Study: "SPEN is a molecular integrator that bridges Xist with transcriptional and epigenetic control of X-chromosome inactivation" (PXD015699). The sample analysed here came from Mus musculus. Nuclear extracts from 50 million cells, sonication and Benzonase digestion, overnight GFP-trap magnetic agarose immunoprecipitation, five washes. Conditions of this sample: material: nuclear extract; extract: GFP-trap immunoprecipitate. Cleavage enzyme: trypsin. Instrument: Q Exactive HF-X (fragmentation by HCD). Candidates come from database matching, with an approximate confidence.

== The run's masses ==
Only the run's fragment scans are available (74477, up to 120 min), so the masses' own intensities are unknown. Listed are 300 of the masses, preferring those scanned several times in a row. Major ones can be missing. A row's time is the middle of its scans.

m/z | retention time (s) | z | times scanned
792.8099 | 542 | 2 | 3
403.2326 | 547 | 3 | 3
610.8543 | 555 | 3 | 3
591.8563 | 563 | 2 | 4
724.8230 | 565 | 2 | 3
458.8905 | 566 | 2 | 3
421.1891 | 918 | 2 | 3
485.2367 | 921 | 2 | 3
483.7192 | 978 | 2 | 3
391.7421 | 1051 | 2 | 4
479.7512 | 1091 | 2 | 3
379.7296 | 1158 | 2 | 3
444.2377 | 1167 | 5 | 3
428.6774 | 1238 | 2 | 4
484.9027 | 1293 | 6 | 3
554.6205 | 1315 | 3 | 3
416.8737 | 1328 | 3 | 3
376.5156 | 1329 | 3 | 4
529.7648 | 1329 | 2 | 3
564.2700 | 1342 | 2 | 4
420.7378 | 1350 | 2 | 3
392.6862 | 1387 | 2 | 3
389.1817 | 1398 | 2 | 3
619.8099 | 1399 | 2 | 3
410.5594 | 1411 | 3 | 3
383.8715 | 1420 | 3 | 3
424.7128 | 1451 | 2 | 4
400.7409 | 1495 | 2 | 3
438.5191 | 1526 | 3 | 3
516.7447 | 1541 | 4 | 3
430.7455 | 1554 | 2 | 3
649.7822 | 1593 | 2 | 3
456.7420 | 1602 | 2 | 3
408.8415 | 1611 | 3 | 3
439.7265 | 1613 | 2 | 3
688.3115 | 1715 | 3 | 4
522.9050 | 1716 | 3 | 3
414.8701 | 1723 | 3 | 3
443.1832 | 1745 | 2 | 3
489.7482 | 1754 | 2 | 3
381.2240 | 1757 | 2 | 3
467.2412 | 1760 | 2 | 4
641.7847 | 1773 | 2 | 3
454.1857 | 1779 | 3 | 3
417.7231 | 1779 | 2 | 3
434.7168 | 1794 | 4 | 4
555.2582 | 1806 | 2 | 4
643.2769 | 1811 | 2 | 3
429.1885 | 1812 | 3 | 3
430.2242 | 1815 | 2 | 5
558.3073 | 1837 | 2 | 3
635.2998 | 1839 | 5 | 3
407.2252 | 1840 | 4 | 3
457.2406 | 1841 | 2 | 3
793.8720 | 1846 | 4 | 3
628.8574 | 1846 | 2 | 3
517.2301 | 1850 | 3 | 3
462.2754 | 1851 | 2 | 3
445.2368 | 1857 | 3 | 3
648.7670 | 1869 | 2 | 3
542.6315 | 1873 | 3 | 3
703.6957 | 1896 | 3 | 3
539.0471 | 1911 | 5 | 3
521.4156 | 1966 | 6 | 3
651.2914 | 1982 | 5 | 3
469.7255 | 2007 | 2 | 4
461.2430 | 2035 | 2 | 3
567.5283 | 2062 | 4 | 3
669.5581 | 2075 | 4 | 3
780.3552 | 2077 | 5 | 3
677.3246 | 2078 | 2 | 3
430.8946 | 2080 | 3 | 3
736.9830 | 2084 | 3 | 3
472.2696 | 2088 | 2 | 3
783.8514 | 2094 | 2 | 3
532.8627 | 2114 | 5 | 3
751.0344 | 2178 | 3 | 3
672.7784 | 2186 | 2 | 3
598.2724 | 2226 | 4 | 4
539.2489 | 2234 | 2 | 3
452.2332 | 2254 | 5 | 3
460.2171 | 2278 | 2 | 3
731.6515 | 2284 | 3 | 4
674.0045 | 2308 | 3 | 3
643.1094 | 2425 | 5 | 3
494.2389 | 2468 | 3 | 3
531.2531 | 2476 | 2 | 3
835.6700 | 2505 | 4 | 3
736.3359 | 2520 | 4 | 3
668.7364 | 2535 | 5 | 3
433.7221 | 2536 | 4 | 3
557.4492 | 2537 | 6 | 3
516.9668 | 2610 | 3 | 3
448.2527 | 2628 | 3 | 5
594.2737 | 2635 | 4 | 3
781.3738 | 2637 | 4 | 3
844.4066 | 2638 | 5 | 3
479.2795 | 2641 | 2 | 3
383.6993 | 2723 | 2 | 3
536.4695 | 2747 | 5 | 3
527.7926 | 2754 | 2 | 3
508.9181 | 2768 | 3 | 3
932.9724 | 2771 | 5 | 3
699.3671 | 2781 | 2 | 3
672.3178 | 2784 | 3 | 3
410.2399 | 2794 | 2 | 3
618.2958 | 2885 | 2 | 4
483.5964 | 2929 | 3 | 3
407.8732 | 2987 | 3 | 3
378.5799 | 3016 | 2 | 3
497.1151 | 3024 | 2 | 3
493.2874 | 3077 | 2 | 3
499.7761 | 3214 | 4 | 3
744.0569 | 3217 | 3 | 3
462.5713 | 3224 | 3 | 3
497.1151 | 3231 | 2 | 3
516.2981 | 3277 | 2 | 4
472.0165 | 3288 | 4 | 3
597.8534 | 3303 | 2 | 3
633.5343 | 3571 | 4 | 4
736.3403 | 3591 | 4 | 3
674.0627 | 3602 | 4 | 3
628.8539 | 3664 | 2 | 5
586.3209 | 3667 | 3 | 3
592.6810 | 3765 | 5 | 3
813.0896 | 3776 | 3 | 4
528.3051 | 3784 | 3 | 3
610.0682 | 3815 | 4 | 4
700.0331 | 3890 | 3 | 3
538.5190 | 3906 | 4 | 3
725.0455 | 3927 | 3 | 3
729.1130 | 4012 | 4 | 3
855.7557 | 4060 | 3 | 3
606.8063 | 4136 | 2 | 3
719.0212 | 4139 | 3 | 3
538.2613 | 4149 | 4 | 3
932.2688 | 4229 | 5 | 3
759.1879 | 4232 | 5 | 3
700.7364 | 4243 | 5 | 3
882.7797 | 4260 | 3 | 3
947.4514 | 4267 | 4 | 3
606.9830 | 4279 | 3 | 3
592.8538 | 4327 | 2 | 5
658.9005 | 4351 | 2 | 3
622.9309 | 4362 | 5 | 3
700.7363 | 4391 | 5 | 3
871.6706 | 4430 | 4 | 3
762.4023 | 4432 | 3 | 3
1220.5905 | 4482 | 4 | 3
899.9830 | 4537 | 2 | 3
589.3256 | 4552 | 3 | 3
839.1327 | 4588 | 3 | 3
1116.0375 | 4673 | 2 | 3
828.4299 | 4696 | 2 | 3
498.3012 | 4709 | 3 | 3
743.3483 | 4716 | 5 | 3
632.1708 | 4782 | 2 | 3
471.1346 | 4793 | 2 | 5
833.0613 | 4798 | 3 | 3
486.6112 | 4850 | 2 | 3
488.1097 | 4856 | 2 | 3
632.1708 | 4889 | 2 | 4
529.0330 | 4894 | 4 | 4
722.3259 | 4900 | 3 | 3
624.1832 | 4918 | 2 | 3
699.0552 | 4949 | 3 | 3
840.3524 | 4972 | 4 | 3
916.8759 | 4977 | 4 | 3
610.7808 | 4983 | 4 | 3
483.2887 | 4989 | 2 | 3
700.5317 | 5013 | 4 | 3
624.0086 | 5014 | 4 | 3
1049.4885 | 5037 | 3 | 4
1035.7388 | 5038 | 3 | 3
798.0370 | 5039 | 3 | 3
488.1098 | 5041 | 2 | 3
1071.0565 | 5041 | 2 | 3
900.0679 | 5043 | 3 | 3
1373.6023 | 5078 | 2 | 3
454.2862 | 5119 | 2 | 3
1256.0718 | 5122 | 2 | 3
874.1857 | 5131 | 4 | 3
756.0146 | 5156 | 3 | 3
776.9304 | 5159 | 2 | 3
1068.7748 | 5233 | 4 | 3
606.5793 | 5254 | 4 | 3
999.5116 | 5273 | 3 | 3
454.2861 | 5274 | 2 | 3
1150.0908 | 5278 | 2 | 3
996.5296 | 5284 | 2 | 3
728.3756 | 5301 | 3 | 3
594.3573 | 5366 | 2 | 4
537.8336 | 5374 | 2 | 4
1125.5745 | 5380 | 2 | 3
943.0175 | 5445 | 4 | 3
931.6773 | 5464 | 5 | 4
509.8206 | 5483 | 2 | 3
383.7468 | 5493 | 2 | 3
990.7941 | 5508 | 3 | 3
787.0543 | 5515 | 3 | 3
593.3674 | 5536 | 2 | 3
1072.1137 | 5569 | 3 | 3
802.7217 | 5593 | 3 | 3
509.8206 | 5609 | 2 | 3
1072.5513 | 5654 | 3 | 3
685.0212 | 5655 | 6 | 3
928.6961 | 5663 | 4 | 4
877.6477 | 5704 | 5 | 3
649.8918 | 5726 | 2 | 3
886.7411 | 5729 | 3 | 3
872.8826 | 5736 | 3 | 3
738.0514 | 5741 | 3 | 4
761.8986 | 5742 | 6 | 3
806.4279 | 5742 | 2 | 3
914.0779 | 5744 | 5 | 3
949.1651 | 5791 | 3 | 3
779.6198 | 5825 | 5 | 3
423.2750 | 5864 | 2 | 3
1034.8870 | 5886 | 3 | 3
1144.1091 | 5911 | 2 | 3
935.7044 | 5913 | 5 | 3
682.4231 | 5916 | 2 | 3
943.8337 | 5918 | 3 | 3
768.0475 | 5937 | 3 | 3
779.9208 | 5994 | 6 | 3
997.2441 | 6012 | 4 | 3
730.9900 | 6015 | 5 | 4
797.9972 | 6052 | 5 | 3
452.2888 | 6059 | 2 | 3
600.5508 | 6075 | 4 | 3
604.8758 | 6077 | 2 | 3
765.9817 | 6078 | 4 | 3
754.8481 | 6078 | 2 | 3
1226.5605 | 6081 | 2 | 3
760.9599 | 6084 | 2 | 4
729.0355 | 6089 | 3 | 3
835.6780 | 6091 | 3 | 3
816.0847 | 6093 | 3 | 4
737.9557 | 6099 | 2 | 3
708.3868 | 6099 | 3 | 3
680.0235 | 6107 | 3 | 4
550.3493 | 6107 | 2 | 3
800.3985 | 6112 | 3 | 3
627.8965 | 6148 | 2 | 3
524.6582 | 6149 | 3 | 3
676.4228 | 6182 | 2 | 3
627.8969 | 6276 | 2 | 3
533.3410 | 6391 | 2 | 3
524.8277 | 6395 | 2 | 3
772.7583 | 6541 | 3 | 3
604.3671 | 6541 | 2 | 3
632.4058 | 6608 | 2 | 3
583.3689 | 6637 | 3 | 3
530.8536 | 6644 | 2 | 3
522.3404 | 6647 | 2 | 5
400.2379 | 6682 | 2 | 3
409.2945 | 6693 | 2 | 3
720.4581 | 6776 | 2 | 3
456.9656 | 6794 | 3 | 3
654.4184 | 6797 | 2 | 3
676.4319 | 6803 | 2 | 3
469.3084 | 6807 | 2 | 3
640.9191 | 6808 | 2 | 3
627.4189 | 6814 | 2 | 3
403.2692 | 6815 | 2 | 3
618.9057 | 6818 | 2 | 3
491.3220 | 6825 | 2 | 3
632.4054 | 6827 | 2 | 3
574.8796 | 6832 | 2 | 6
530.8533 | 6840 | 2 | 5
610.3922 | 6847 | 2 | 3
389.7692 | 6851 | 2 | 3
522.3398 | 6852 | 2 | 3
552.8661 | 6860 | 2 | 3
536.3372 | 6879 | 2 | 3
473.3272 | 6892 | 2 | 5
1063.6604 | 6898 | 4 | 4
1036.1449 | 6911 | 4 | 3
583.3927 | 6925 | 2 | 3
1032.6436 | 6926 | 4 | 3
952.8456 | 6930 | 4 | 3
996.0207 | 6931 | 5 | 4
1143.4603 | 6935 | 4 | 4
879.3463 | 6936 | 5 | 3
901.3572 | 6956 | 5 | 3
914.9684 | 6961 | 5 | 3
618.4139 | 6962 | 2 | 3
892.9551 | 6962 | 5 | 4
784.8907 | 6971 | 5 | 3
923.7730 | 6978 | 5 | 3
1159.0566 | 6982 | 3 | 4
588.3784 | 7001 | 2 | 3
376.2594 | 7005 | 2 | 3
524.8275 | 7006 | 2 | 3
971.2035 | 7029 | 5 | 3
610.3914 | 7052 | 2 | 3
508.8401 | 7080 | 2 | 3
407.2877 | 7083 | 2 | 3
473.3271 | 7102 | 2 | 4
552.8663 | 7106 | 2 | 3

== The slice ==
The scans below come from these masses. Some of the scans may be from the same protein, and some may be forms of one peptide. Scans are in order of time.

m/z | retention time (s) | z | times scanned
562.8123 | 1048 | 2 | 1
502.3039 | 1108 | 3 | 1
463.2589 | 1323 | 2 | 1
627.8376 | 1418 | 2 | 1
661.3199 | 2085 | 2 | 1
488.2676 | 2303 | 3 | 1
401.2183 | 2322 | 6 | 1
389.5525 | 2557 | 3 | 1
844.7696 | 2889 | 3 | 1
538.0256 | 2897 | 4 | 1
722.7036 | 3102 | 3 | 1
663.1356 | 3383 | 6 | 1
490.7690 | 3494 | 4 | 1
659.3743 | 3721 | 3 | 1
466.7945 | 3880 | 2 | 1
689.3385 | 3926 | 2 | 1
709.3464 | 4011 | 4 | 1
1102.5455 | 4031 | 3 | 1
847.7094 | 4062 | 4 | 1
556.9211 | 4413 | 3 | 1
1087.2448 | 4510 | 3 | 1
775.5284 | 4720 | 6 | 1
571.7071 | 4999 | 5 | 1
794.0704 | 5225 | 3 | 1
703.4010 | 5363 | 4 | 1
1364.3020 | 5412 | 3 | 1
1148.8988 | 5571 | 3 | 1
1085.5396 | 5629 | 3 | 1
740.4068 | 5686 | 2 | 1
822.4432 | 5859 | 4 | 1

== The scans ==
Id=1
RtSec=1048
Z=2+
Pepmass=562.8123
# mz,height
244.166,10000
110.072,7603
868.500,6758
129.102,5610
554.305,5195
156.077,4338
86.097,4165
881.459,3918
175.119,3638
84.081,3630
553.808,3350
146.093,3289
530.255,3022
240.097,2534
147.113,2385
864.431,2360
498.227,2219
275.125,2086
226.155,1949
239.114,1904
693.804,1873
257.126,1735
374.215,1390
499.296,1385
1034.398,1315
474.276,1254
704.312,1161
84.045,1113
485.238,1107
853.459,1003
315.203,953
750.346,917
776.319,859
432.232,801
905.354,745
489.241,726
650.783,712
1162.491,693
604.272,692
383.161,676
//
Best candidate: QQPSRNVAPK (fairly confident, 90%)
Fragment assignments: y2 (244.166), y8 (868.500), y1-H2O (129.102), prec-NH3^2 (554.305), b8 (881.459), Imm-K-NH3 (84.081), prec-H2O^2 (553.808), b2-NH3 (240.097), y1 (147.113), b8-NH3 (864.431), y2-H2O (226.155), b2-H2O (239.114), b2 (257.126), Imm-Q-NH3 (84.045), y3 (315.203), b8-H2O^2 (432.232)

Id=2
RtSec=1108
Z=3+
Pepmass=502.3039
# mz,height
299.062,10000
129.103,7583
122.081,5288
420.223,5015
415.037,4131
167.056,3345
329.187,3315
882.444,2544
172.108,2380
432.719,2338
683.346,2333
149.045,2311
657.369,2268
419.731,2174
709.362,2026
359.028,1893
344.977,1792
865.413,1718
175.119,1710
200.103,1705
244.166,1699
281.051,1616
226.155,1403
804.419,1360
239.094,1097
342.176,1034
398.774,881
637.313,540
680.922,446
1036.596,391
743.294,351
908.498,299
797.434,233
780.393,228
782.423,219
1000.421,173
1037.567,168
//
Best candidate: GSPRVPDAKKPKPK (fairly confident, 90%)
Fragment assignments: y1-H2O (129.103), b7 (709.362), y2 (244.166), y2-H2O (226.155), y7^2 (398.774), y12^2 (680.922), b10 (1036.596), b9 (908.498), b8 (780.393)

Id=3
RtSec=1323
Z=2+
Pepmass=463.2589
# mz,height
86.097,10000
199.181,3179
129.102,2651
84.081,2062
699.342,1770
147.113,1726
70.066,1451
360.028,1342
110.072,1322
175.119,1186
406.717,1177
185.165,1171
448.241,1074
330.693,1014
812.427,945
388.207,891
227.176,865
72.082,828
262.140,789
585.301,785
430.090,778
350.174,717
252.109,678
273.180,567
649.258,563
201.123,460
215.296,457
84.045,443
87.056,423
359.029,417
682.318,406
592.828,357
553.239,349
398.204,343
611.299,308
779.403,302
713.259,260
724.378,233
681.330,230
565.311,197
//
Best candidate: ILNHSVDK (confident, 99%)
Fragment assignments: Imm-L/I (86.097), a2 (199.181), y1-H2O (129.102), Imm-K-NH3 (84.081), y6 (699.342), y1 (147.113), Imm-H (110.072), y7^2 (406.717), y4 (448.241), y7 (812.427), b2 (227.176), Imm-V (72.082), y2 (262.140), y5 (585.301), y6^2 (350.174), int NH (252.109), Imm-N (87.056), y6-NH3 (682.318), y7-NH3^2 (398.204), b7 (779.403), y6-H2O (681.330), b5 (565.311)

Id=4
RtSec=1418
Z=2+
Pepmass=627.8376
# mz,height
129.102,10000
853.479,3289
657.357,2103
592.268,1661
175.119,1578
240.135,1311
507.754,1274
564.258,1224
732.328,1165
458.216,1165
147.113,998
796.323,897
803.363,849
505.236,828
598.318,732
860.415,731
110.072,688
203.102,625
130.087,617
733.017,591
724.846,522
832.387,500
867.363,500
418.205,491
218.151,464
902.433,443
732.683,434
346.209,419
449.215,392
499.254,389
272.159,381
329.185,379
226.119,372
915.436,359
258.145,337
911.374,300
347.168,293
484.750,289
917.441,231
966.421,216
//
Best candidate: SGEKPVPVDQAK (confident, 99%)
Fragment assignments: y1-H2O (129.102), y8 (853.479), y6 (657.357), y1 (147.113), b6 (598.318), y1-NH3 (130.087), y2 (218.151), y3 (346.209), b5 (499.254), y6^2 (329.185)

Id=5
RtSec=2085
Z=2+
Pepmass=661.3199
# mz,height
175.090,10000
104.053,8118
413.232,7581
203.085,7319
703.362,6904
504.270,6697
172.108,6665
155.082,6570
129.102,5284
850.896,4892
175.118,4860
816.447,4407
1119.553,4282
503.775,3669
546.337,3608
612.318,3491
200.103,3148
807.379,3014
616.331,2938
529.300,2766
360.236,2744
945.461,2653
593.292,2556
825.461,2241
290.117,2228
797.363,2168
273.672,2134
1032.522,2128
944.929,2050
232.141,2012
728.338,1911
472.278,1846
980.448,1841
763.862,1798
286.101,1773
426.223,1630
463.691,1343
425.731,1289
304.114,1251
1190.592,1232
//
Best candidate: MASSELSSGPVEK (confident, 99%)
Fragment assignments: a2 (175.090), Imm-M (104.053), b2 (203.085), y7 (703.362), y1-H2O (129.102), y8 (816.447), y11 (1119.553), y6 (616.331), y5 (529.300), b3 (290.117), y10 (1032.522), y4 (472.278), int SSE-H2O (286.101), int SSE (304.114), y12 (1190.592)

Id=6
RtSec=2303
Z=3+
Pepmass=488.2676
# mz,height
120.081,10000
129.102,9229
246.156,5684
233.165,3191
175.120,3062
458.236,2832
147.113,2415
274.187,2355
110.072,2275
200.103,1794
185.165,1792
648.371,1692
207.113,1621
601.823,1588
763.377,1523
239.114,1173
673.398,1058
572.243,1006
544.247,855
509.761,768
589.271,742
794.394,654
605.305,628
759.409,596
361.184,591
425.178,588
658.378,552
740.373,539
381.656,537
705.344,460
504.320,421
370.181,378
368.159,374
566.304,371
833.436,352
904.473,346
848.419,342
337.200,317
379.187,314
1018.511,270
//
Best candidate: FLALNAKQEEATK (confident, 99%)
Fragment assignments: Imm-F (120.081), y1-H2O (129.102), a2 (233.165), y1 (147.113), y11^2 (601.823), y9^2 (509.761), y6 (705.344), y10^2 (566.304), y7 (833.436), y8 (904.473), y9 (1018.511)

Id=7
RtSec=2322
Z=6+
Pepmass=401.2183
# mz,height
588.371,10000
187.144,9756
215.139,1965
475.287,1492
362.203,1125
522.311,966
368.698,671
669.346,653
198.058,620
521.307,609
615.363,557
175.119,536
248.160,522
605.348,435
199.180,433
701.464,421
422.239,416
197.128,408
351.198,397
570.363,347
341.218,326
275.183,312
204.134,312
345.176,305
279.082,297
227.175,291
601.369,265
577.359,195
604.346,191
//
Best candidate: AAKPLPFKDPNFVHSGHGGAVAGK (tentative, 60%)
Fragment assignments: y9-NH3^2 (368.698), y14^2 (669.346), b4-NH3 (351.198), y2 (204.134)

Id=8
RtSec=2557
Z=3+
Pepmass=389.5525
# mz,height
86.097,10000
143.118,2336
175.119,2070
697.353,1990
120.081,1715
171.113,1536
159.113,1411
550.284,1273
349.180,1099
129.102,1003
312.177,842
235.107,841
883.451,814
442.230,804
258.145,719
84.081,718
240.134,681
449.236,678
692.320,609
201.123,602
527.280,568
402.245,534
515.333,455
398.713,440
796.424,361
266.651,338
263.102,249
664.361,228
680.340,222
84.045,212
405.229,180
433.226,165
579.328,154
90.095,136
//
Best candidate: LGLSVFTHHR (confident, 99%)
Fragment assignments: Imm-L/I (86.097), a2 (143.118), y1 (175.119), y5 (697.353), Imm-F (120.081), b2 (171.113), y4 (550.284), y5^2 (349.180), y2 (312.177), y7 (883.451), y7^2 (442.230), int GLS (258.145), int GLS-H2O (240.134), y3 (449.236), int LS (201.123), y9^2 (527.280), y6^2 (398.713), y6 (796.424), y7-H2O^2 (433.226)

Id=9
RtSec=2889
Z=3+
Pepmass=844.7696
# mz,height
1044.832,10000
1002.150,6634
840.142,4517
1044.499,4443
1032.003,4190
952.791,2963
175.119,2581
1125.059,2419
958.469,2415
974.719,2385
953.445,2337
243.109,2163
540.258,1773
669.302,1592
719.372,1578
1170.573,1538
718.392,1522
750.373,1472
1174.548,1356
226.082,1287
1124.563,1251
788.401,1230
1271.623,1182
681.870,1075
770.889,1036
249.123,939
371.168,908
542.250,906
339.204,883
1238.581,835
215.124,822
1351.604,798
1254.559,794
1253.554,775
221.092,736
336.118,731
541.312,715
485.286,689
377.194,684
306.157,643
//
Compared with scan 8, the neutral mass is about 1365.65 Da heavier. Shared peaks include scan 8's y1. Moved by the same mass, divided by the ion's charge: scan 8's y5^2 to 1032.003 (y19^2 here), y7^2 to 1125.059 (y21^2 here).
Best candidate: LGLSVFTHHRVDSEGPSTAPTAPR (fairly confident, 90%)
Fragment assignments: y19^2 (1032.003), y1 (175.119), y21^2 (1125.059), y18^2 (958.469), y12 (1170.573), y21^3 (750.373), b12^2 (681.870), y15^2 (770.889), y5 (541.312)
Looks chimeric with: NQQFHKEREQPPRFAQPGSFEYEYAMR (4+), giving b2 (243.109), y2 (306.157), b3 (371.168), y3 (377.194), y4 (540.258), y5 (669.302)

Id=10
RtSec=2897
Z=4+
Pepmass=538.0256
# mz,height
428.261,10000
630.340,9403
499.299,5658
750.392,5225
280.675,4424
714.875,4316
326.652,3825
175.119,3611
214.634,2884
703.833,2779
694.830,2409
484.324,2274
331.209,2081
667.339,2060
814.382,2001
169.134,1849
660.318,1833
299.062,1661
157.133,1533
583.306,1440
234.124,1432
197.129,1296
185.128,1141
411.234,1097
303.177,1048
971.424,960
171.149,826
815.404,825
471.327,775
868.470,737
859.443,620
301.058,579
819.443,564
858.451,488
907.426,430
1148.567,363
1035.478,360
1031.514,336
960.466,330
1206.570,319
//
Best candidate: TDKQRENYLGNSLMAPVGR (confident, 99%)
Fragment assignments: y4 (428.261), y6 (630.340), y5 (499.299), y1 (175.119), y4^2 (214.634), b12^2 (703.833), b12-H2O^2 (694.830), y3 (331.209), int PV-CO (169.134), b11^2 (660.318), int PV (197.129), y4-NH3 (411.234), b9 (1148.567), b8 (1035.478)

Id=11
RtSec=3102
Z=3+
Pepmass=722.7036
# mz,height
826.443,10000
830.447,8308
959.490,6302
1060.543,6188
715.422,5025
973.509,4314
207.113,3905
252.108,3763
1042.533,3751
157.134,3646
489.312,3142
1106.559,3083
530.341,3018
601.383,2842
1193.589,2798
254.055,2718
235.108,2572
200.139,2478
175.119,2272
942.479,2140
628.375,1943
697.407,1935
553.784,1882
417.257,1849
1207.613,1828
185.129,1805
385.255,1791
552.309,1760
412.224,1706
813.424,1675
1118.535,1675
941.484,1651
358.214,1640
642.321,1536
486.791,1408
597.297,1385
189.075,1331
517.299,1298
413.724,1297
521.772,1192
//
Best candidate: AIIRENEFSFEDNAIRGGK (confident, 99%)
Fragment assignments: b7 (826.443), y8 (830.447), y9 (959.490), b9 (1060.543), y7 (715.422), b8 (973.509), int FS-CO (207.113), b9-H2O (1042.533), a2 (157.134), y10 (1106.559), y5 (530.341), y6 (601.383), y11 (1193.589), int FS (235.108), y10^2 (553.784), y4 (417.257), b10 (1207.613), b2 (185.129), y8-NH3 (813.424), y9-H2O (941.484), y7^2 (358.214), y11^2 (597.297), b7^2 (413.724), b9-H2O^2 (521.772)

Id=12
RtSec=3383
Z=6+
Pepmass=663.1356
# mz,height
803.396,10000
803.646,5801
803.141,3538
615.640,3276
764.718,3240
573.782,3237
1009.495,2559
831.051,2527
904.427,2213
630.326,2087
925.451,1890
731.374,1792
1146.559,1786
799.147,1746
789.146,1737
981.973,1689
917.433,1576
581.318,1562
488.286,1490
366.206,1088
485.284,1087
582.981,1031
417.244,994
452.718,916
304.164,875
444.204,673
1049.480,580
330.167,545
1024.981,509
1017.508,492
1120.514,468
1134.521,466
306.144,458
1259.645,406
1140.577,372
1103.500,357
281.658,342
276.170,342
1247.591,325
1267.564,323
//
Best candidate: FGTEELFKDEATDGGGDNKEGEDSSVIHYDDKAIER (fairly confident, 90%)
Fragment assignments: y9^2 (573.782), y8 (1009.495), y23^3 (831.051), y10^2 (630.326), y9 (1146.559), y17^2 (981.973), y16^2 (917.433), y4 (488.286), y6^2 (366.206), y3 (417.244), y2 (304.164), b9-H2O (1049.480), b3 (306.144), y10 (1259.645), b11 (1267.564)

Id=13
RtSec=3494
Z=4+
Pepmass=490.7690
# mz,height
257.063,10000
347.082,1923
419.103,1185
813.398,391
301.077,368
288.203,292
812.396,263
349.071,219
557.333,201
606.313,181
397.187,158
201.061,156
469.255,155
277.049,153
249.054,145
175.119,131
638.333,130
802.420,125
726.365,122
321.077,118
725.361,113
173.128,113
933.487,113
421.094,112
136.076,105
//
Best candidate: FVDRVANPKDVIHFFR (fairly confident, 90%)
Fragment assignments: y4 (606.313), y3 (469.255), y1 (175.119), b7 (802.420), y7 (933.487)

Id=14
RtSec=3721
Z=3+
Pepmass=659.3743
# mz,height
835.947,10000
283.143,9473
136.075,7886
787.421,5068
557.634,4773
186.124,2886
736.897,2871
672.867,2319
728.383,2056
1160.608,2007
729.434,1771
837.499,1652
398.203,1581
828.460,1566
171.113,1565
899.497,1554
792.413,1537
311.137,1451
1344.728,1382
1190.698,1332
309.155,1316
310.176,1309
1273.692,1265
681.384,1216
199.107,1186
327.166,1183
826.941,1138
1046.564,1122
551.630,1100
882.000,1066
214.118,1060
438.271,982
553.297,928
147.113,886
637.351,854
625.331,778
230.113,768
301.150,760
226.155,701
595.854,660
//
Best candidate: NVSAFPGLPKQPILAGNPR (fairly confident, 90%)
Fragment assignments: b3-H2O (283.143), a2 (186.124), y14^2 (729.434), y8 (837.499), y11 (1190.698), y17^2 (882.000), b2 (214.118), b3 (301.150), y11^2 (595.854)

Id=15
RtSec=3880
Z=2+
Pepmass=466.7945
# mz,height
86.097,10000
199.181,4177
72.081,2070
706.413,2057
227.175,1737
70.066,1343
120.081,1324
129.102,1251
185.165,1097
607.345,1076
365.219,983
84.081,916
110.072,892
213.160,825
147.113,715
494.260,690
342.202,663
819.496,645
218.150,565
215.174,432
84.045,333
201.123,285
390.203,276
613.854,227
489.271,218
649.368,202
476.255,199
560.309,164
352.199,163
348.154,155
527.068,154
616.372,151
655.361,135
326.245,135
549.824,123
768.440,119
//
Best candidate: ILVIEFAK (confident, 99%)
Fragment assignments: Imm-L/I (86.097), a2 (199.181), Imm-V (72.081), y6 (706.413), b2 (227.175), Imm-F (120.081), y1-H2O (129.102), int LV-CO (185.165), y5 (607.345), y3 (365.219), Imm-K-NH3 (84.081), int LV (213.160), y1 (147.113), y4 (494.260), int VIE (342.202), y7 (819.496), y2 (218.150), Imm-E-H2O (84.045), y2-NH3 (201.123), int IEF (390.203), int VIEF (489.271), y4-H2O (476.255), int EFA (348.154), b3 (326.245)

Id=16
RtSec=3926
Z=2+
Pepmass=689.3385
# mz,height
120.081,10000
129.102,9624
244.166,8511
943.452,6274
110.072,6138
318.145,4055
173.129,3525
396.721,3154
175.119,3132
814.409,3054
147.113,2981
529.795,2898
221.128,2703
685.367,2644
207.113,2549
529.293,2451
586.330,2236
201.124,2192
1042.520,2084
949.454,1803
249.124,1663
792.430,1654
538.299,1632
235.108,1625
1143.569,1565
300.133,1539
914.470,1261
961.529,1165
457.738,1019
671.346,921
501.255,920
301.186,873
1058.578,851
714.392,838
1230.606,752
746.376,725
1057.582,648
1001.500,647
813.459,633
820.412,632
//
Best candidate: FSTVEEFSYIR (confident, 99%)
Fragment assignments: Imm-F (120.081), y7 (943.452), b3-H2O (318.145), y1 (175.119), y6 (814.409), y5 (685.367), a2 (207.113), y8 (1042.520), y4 (538.299), b2 (235.108), y9 (1143.569), y10 (1230.606)

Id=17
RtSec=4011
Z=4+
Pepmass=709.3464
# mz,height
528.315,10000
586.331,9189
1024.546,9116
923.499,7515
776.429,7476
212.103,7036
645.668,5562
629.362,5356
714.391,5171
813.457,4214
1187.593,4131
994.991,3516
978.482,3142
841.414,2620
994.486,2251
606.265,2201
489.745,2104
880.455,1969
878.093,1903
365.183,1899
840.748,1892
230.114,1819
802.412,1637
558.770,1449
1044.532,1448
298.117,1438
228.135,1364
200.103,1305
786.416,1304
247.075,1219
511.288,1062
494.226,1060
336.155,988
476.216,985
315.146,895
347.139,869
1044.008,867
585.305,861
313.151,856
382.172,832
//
Best candidate: WQDIQNDPRYAILNEPFKGEMNR (fairly confident, 90%)
Fragment assignments: y16^3 (645.668), y8 (978.482), y14^2 (841.414), y5 (606.265), y8^2 (489.745), y21^3 (840.748), y20^3 (802.412), b2-NH3 (298.117), b2 (315.146)
Looks chimeric with: GTAYTFFTPGNLK (2+), giving b3 (230.114), b5 (494.226), y5 (528.315), y6 (629.362), y7 (776.429), y8 (923.499), y9 (1024.546)

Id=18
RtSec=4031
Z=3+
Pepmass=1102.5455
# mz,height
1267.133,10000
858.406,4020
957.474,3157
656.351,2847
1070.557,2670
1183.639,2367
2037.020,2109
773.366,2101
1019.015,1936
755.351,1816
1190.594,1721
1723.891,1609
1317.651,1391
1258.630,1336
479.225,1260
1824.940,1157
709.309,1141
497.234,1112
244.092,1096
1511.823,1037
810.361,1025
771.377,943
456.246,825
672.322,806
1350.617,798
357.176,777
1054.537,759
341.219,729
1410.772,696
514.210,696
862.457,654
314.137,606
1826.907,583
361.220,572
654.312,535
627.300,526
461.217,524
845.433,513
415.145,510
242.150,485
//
Best candidate: VLQDSETPGPSSAPDTPDTGAVLLVSDGTHSVR (confident, 99%)
Fragment assignments: y26^2 (1267.133), y8 (858.406), y9 (957.474), y6 (656.351), y10 (1070.557), y11 (1183.639), y20 (2037.020), b7 (773.366), y20^2 (1019.015), b7-H2O (755.351), y17 (1723.891), y27^2 (1317.651), y26-NH3^2 (1258.630), y18 (1824.940), int PGPSSA (497.234), int QD (244.092), y15 (1511.823), y7 (771.377), b4 (456.246), b6 (672.322), int LQD (357.176), y21^2 (1054.537), b3 (341.219), y14 (1410.772), y17^2 (862.457), int PDT (314.137), y3 (361.220), b6-H2O (654.312), int LQ (242.150)

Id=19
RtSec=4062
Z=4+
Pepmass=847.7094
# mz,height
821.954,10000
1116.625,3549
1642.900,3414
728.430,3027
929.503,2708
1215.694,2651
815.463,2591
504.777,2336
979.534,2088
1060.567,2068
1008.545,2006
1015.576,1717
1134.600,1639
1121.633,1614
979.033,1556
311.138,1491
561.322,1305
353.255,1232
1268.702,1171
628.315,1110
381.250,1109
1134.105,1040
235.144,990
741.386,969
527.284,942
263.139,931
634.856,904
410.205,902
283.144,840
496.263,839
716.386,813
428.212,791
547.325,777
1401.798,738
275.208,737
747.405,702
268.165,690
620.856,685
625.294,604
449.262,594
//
Best candidate: IGPIKNEQQLFYVSQPGSSVVTSLSPGEAVKK (fairly confident, 90%)
Fragment assignments: y17^2 (821.954), y11 (1116.625), y17 (1642.900), y7 (728.430), y19^2 (929.503), y12 (1215.694), y8 (815.463), b9^2 (504.777), y20^2 M+1 (979.534), y21^2 (1060.567), b9 (1008.545), y10 (1015.576), y22^2 M+1 (1134.600), b10 (1121.633), y20^2 (979.033), int FY (311.138), b10^2 (561.322), a4 (353.255), b11 (1268.702), b4 (381.250), y22^2 (1134.105), int YV-CO (235.144), int PGSSVV (527.284), int YV (263.139), b11^2 (634.856), int FYV (410.205), int FY-CO (283.144), b9-NH3^2 (496.263), b12^2 (716.386), int PGSSV (428.212), y14 (1401.798), y2 (275.208), b3 (268.165)

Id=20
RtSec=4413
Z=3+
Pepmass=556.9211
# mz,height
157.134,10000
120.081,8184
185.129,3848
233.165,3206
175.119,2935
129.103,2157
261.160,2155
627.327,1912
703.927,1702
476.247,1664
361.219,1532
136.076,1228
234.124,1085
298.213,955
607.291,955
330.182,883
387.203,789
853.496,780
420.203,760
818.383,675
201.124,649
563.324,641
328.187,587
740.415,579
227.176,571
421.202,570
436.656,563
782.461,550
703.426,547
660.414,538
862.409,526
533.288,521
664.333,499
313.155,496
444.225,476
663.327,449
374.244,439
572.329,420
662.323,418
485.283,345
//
Best candidate: unassigned

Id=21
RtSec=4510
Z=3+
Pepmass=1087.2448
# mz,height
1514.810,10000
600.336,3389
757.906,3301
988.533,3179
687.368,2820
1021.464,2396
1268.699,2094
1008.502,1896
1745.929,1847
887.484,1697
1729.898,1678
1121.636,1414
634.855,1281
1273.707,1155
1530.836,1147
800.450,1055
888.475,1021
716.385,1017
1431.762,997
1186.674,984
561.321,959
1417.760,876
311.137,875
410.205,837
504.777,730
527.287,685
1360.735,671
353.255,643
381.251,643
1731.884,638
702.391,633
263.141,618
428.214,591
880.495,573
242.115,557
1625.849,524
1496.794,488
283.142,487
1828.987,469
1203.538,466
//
Against scan 19, this peptide measures about 128.10 Da lighter. Recurring here: that scan's b4, b9^2, b10, b10^2, b11, b11^2 and b12^2. Moved by the same mass: that scan's y7 to 600.336 (y6 here), y8 to 687.368 (y7 here), y10 to 887.484 (y9 here), y11 to 988.533 (y10 here), y14 to 1273.707 (y13 here).
Best candidate: IGPIKNEQQLFYVSQPGSSVVTSLSPGEAVK (confident, 99%)
Fragment assignments: y16 (1514.810), y6 (600.336), y16^2 (757.906), y10 (988.533), y7 (687.368), b11 (1268.699), b15 (1745.929), y9 (887.484), y18 (1729.898), b10 (1121.636), b11^2 (634.855), y13 (1273.707), b13 (1530.836), y8 (800.450), b12^2 (716.385), b12 (1431.762), y12 (1186.674), b10^2 (561.321), y15 (1417.760), int FY (311.137), b9^2 (504.777), int PGSSVV (527.287), y14 (1360.735), a4 (353.255), b4 (381.251), int YV (263.141), int PGSSV (428.214), b8 (880.495), int PGS (242.115), y17-NH3 (1625.849), y28^2 (1496.794), int QPG (283.142), y19 (1828.987)

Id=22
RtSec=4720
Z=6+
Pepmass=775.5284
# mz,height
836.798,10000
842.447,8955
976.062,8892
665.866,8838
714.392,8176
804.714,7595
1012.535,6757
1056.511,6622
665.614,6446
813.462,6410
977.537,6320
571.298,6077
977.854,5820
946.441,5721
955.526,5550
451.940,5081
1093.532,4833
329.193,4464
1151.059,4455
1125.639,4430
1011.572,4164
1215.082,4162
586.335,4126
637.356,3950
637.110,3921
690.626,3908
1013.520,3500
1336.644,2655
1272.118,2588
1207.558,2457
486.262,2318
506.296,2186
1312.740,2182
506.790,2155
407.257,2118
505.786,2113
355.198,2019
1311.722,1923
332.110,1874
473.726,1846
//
Best candidate: WRDLPYDQASWESEDVEIQDYDLFKQSYWNHRELMR (tentative, 60%)
Fragment assignments: b4 (571.298), b7 (946.441), y16^2 (1093.532), y17^2 (1151.059), y18^2 (1215.082), b7^2 (473.726)

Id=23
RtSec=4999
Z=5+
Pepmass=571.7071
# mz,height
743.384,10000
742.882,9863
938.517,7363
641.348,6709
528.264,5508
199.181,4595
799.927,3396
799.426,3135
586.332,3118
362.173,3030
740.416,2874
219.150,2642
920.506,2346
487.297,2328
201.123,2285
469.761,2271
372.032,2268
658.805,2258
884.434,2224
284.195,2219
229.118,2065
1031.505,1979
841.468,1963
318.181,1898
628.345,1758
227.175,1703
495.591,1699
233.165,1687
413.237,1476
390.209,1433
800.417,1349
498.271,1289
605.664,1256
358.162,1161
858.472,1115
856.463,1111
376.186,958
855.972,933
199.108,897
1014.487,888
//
Best candidate: LALENEVDFILLGGDLFHENKPSRK (fairly confident, 90%)
Fragment assignments: y13^2 M+1 (743.384), y13^2 (742.882), y14^2 M+1 (799.927), y14^2 (799.426), int VDF (362.173), y4 (487.297), b8 (884.434), int LLG (284.195), b9 (1031.505), y10^2 (628.345), y13^3 (495.591), y8^2 (498.271), y7 (858.472), int DFI (376.186), y15^2 (855.972), b9-NH3 (1014.487)

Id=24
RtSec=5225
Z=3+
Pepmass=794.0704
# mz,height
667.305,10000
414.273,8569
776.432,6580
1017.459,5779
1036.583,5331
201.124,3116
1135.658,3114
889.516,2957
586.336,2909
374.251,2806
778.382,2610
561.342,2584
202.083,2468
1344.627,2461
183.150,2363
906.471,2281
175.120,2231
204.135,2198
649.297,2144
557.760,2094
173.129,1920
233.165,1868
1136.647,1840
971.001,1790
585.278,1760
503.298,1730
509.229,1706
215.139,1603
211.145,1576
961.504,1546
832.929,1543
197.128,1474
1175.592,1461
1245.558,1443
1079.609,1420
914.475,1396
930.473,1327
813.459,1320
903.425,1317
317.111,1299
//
Best candidate: NSN[Deamidated]LSERTNPMVFLSQFPLGK (fairly confident, 90%) / N[Deamidated]SNLSERTNPMVFLSQFPLGK (doubtful, 5%)
These differ only in where the modification sits.
Fragment assignments under the best match: y4 (414.273), y7 (776.432), b9 (1017.459), y9 (1036.583), int LS (201.124), y10 (1135.658), y8 (889.516), y5 (561.342), b2 (202.083), b12 (1344.627), int PL-CO (183.150), y2 (204.135), b10^2 (557.760), int LS-CO (173.129), b9^2 (509.229), int PL (211.145), b11 (1245.558), b8 (903.425), b3 (317.111)

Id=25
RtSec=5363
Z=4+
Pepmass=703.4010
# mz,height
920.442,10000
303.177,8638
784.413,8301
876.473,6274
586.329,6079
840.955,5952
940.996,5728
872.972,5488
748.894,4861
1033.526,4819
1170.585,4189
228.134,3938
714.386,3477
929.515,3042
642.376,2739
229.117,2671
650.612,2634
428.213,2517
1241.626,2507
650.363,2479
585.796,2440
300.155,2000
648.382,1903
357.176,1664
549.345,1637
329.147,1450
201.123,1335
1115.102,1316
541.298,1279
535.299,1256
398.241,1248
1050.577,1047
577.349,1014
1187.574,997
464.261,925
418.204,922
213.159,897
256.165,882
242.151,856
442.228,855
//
Best candidate: VLKQLEELLSDMKADVTRLPATIAR (fairly confident, 90%)
Fragment assignments: y16^2 (872.972), y17^2 (929.515), y12^2 (642.376), y23^4 M+1 (650.612), y23^4 (650.363), y10^2 (549.345), y20^2 (1115.102), y19^2 (1050.577), b10^2 (577.349), b2 (213.159)
Looks chimeric with: GAVEALAAALAHISGATSVDQR (3+), giving b3 (228.134), y2 (303.177), b4 (357.176), y3 (418.204), b5 (428.213), b6 (541.298), y9 (920.442), y10 (1033.526), y11 (1170.585), y12 (1241.626)

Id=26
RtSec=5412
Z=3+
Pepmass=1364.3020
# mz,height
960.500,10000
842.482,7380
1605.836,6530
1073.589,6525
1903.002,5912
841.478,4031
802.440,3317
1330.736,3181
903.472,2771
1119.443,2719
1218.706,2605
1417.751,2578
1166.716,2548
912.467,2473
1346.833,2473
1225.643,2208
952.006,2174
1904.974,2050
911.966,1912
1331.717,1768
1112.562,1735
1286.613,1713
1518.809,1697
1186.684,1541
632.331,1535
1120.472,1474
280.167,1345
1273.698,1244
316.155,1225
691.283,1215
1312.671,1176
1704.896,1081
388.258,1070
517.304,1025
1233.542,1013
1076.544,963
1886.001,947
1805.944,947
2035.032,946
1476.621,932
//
Best candidate: TNESQMSNNINMQSYSVEMPTVSTSGSIIGTGIDELQK (fairly confident, 90%)
Fragment assignments: y9 (960.500), y16 (1605.836), y10 (1073.589), y19 (1903.002), y7 (802.440), y13 (1330.736), y8 (903.472), y14 (1417.751), y19^2 (952.006), y15 (1518.809), y11 (1186.684), y5 (632.331), y12 (1273.698), b6 (691.283), y17 (1704.896), y3 (388.258), y4 (517.304), y19-NH3 (1886.001), y18 (1805.944)

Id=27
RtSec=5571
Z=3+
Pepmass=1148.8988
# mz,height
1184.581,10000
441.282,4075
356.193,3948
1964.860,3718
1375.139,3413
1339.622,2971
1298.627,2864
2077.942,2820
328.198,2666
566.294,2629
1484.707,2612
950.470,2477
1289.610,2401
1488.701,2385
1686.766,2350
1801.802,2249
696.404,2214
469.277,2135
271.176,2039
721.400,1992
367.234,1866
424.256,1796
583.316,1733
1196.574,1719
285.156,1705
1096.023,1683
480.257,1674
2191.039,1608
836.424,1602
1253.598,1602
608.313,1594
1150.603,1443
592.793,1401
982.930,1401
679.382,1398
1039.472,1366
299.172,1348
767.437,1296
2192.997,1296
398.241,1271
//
Best candidate: AGGLGINLATADTVIIYDSDWNPHNDIQAFSR (confident, 99%)
Fragment assignments: y10 (1184.581), a6 (441.282), b5 (356.193), y16 (1964.860), y24^2 (1375.139), y23^2 (1339.622), y11 (1298.627), y17 (2077.942), a5 (328.198), b7-NH3 (566.294), y12 (1484.707), y8 (950.470), y26^2 (1488.701), y14 (1686.766), y15 (1801.802), b8 (696.404), b6 (469.277), a4 (271.176), y6 (721.400), b7 (583.316), int GIN (285.156), y18^2 (1096.023), y4 (480.257), y18 (2191.039), y7 (836.424), y21^2 (1253.598), y5 (608.313), y10^2 (592.793), y16^2 (982.930), b8-NH3 (679.382), y17^2 (1039.472), b4 (299.172), b9 (767.437), int LGIN (398.241)

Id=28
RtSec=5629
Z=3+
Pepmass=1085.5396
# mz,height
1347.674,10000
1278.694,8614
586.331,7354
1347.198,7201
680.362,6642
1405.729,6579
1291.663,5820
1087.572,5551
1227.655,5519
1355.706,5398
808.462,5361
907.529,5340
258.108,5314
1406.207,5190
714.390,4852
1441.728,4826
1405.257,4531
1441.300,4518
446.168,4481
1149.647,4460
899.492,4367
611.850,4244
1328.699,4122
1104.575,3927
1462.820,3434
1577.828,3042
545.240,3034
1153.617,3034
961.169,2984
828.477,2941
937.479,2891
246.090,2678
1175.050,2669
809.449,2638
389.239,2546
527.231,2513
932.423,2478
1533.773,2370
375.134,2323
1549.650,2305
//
Best candidate: GMGEAVQEFVDKEEKDAIEELVKYQLEK (confident, 99%)
Fragment assignments: y10 (1278.694), y22-NH3^2 (1347.198), y5 (680.362), y21^2 (1291.663), y22^2 (1355.706), y6 (808.462), y7 (907.529), int QE (258.108), b5 (446.168), y9 (1149.647), y12 (1462.820), y13 (1577.828), b6 (545.240), y19^2 (1153.617), b3 (246.090), y3 (389.239), b6-H2O (527.231), b17^2 (932.423), y26^2 (1533.773), b4 (375.134)

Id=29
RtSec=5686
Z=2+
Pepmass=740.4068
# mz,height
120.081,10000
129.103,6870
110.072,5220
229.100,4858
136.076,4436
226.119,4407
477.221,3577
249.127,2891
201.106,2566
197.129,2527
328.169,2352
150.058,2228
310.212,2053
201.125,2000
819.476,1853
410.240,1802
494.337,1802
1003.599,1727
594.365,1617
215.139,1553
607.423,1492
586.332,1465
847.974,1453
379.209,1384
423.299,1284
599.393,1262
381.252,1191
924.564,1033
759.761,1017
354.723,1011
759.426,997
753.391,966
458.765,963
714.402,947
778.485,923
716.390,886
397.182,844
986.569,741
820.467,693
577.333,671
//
Best candidate: LAPVLLGNPQPMVM (confident, 99%)
Fragment assignments: y4 (477.221), y2 (249.127), y1 (150.058), b5 (494.337), b10 (1003.599), b6 (607.423), b4 (381.252), b8 (778.485), b10-NH3 (986.569)

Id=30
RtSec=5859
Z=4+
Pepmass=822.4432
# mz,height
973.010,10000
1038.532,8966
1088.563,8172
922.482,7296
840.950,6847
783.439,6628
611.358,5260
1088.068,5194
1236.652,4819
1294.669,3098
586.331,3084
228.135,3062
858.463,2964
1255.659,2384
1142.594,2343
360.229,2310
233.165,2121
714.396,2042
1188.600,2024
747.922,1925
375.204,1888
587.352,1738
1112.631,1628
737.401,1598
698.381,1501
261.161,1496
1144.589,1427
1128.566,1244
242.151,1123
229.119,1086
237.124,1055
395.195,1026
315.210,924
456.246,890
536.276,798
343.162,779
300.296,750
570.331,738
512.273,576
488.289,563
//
Best candidate: IVFLNIDPSIVMTYDAVQNVHSVWTLRR (fairly confident, 90%)
Fragment assignments: y16^2 (973.010), y17^2 (1038.532), y18^2 M+1 (1088.563), y15^2 (922.482), y14^2 (840.950), y13^2 (783.439), y18^2 (1088.068), y21^2 (1236.652), int LN (228.135), b3 (360.229), int FL-CO (233.165), y5-NH3 (714.396), y12^2 (747.922), int FLN (375.204), b5 (587.352), b10 (1112.631), y11^2 (698.381), int FL (261.161), y19^2 (1144.589), int ID (229.119), int LNID (456.246), int NID (343.162), b5-NH3 (570.331), int FLNI (488.289)

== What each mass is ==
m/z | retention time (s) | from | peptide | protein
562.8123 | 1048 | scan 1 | QQPSRNVAPK | Mre11
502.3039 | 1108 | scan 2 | GSPRVPDAKKPKPK | Chd4
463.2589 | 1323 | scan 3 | ILNHSVDK | Chd4
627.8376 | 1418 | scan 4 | SGEKPVPVDQAK | Med6
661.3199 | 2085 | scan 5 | MASSELSSGPVEK | Ino80c
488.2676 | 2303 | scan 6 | FLALNAKQEEATK | Haus3
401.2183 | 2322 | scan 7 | AAKPLPFKDPNFVHSGHGGAVAGK (uncertain) | Ino80c, if the peptide is right
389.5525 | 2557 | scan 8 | LGLSVFTHHR | Mmtag2
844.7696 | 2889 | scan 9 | LGLSVFTHHRVDSEGPSTAPTAPR | Mmtag2
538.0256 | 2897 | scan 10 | TDKQRENYLGNSLMAPVGR | Mmtag2
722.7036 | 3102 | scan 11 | AIIRENEFSFEDNAIRGGK | Chd4
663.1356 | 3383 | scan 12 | FGTEELFKDEATDGGGDNKEGEDSSVIHYDDKAIER | Chd4
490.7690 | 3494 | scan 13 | FVDRVANPKDVIHFFR | Mre11
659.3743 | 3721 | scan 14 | NVSAFPGLPKQPILAGNPR | Ncoa3
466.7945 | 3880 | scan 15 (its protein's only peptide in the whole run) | ILVIEFAK | Rbm41 (rests on one peptide)
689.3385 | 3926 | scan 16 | FSTVEEFSYIR | Ino80c
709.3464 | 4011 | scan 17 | WQDIQNDPRYAILNEPFKGEMNR | Chd4
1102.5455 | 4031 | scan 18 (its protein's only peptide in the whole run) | VLQDSETPGPSSAPDTPDTGAVLLVSDGTHSVR | Acd (rests on one peptide)
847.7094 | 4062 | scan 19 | IGPIKNEQQLFYVSQPGSSVVTSLSPGEAVKK | Mre11
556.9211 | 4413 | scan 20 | no label | -
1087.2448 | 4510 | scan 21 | IGPIKNEQQLFYVSQPGSSVVTSLSPGEAVK | Mre11
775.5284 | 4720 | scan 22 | WRDLPYDQASWESEDVEIQDYDLFKQSYWNHRELMR (uncertain) | Chd4, if the peptide is right
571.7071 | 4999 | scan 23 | LALENEVDFILLGGDLFHENKPSRK | Mre11
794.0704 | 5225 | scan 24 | NSN[Deamidated]LSERTNPMVFLSQFPLGK (site uncertain) | Haus3
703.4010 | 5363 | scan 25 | VLKQLEELLSDMKADVTRLPATIAR | Chd4
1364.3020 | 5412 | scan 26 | TNESQMSNNINMQSYSVEMPTVSTSGSIIGTGIDELQK | Znf281
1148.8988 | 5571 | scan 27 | AGGLGINLATADTVIIYDSDWNPHNDIQAFSR | Chd4 (or a close relative)
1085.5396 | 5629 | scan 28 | GMGEAVQEFVDKEEKDAIEELVKYQLEK | Mre11
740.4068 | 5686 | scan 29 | LAPVLLGNPQPMVM | Anapc1
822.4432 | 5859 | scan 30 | IVFLNIDPSIVMTYDAVQNVHSVWTLRR | Anapc1

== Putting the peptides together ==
- Scans 1, 13, 19, 21, 23 and 28: 6 peptides of Double-strand break repair protein MRE11 (Mre11, Q61216). These scans cover residues 46-70, 251-282, 385-400, 454-481 and 628-637 of its 706 residues.
- Scans 2, 3, 11, 12, 17, 25 and 27: 7 peptides of Chromodomain-helicase-DNA-binding protein 4 (Chd4, Q6PDQ2). These scans cover residues 269-282, 620-627, 807-825, 1121-1152, 1214-1249, 1752-1774 and 1856-1880 of its 1915 residues. 1 of the peptides could also come from a close relative. Scan 22 may belong here too.
- Scans 5 and 16: 2 peptides of INO80 complex subunit C (Ino80c, Q8BHA0). These scans cover residues 63-75 and 160-170 of its 191 residues. Scan 7 may belong here too.
- Scans 6 and 24: 2 peptides of HAUS augmin-like complex subunit 3 (Haus3, Q8QZX2). These scans cover residues 134-146 and 182-202 of its 570 residues.
- Scans 8, 9 and 10: 3 peptides of Multiple myeloma tumor-associated protein 2 homolog (Mmtag2, Q99LX5). These scans cover residues 23-41 and 143-166 of its 260 residues.
- Scans 29 and 30: 2 peptides of Anaphase-promoting complex subunit 1 (Anapc1, P53995). These scans cover residues 246-273 and 1931-1944 of its 1944 residues.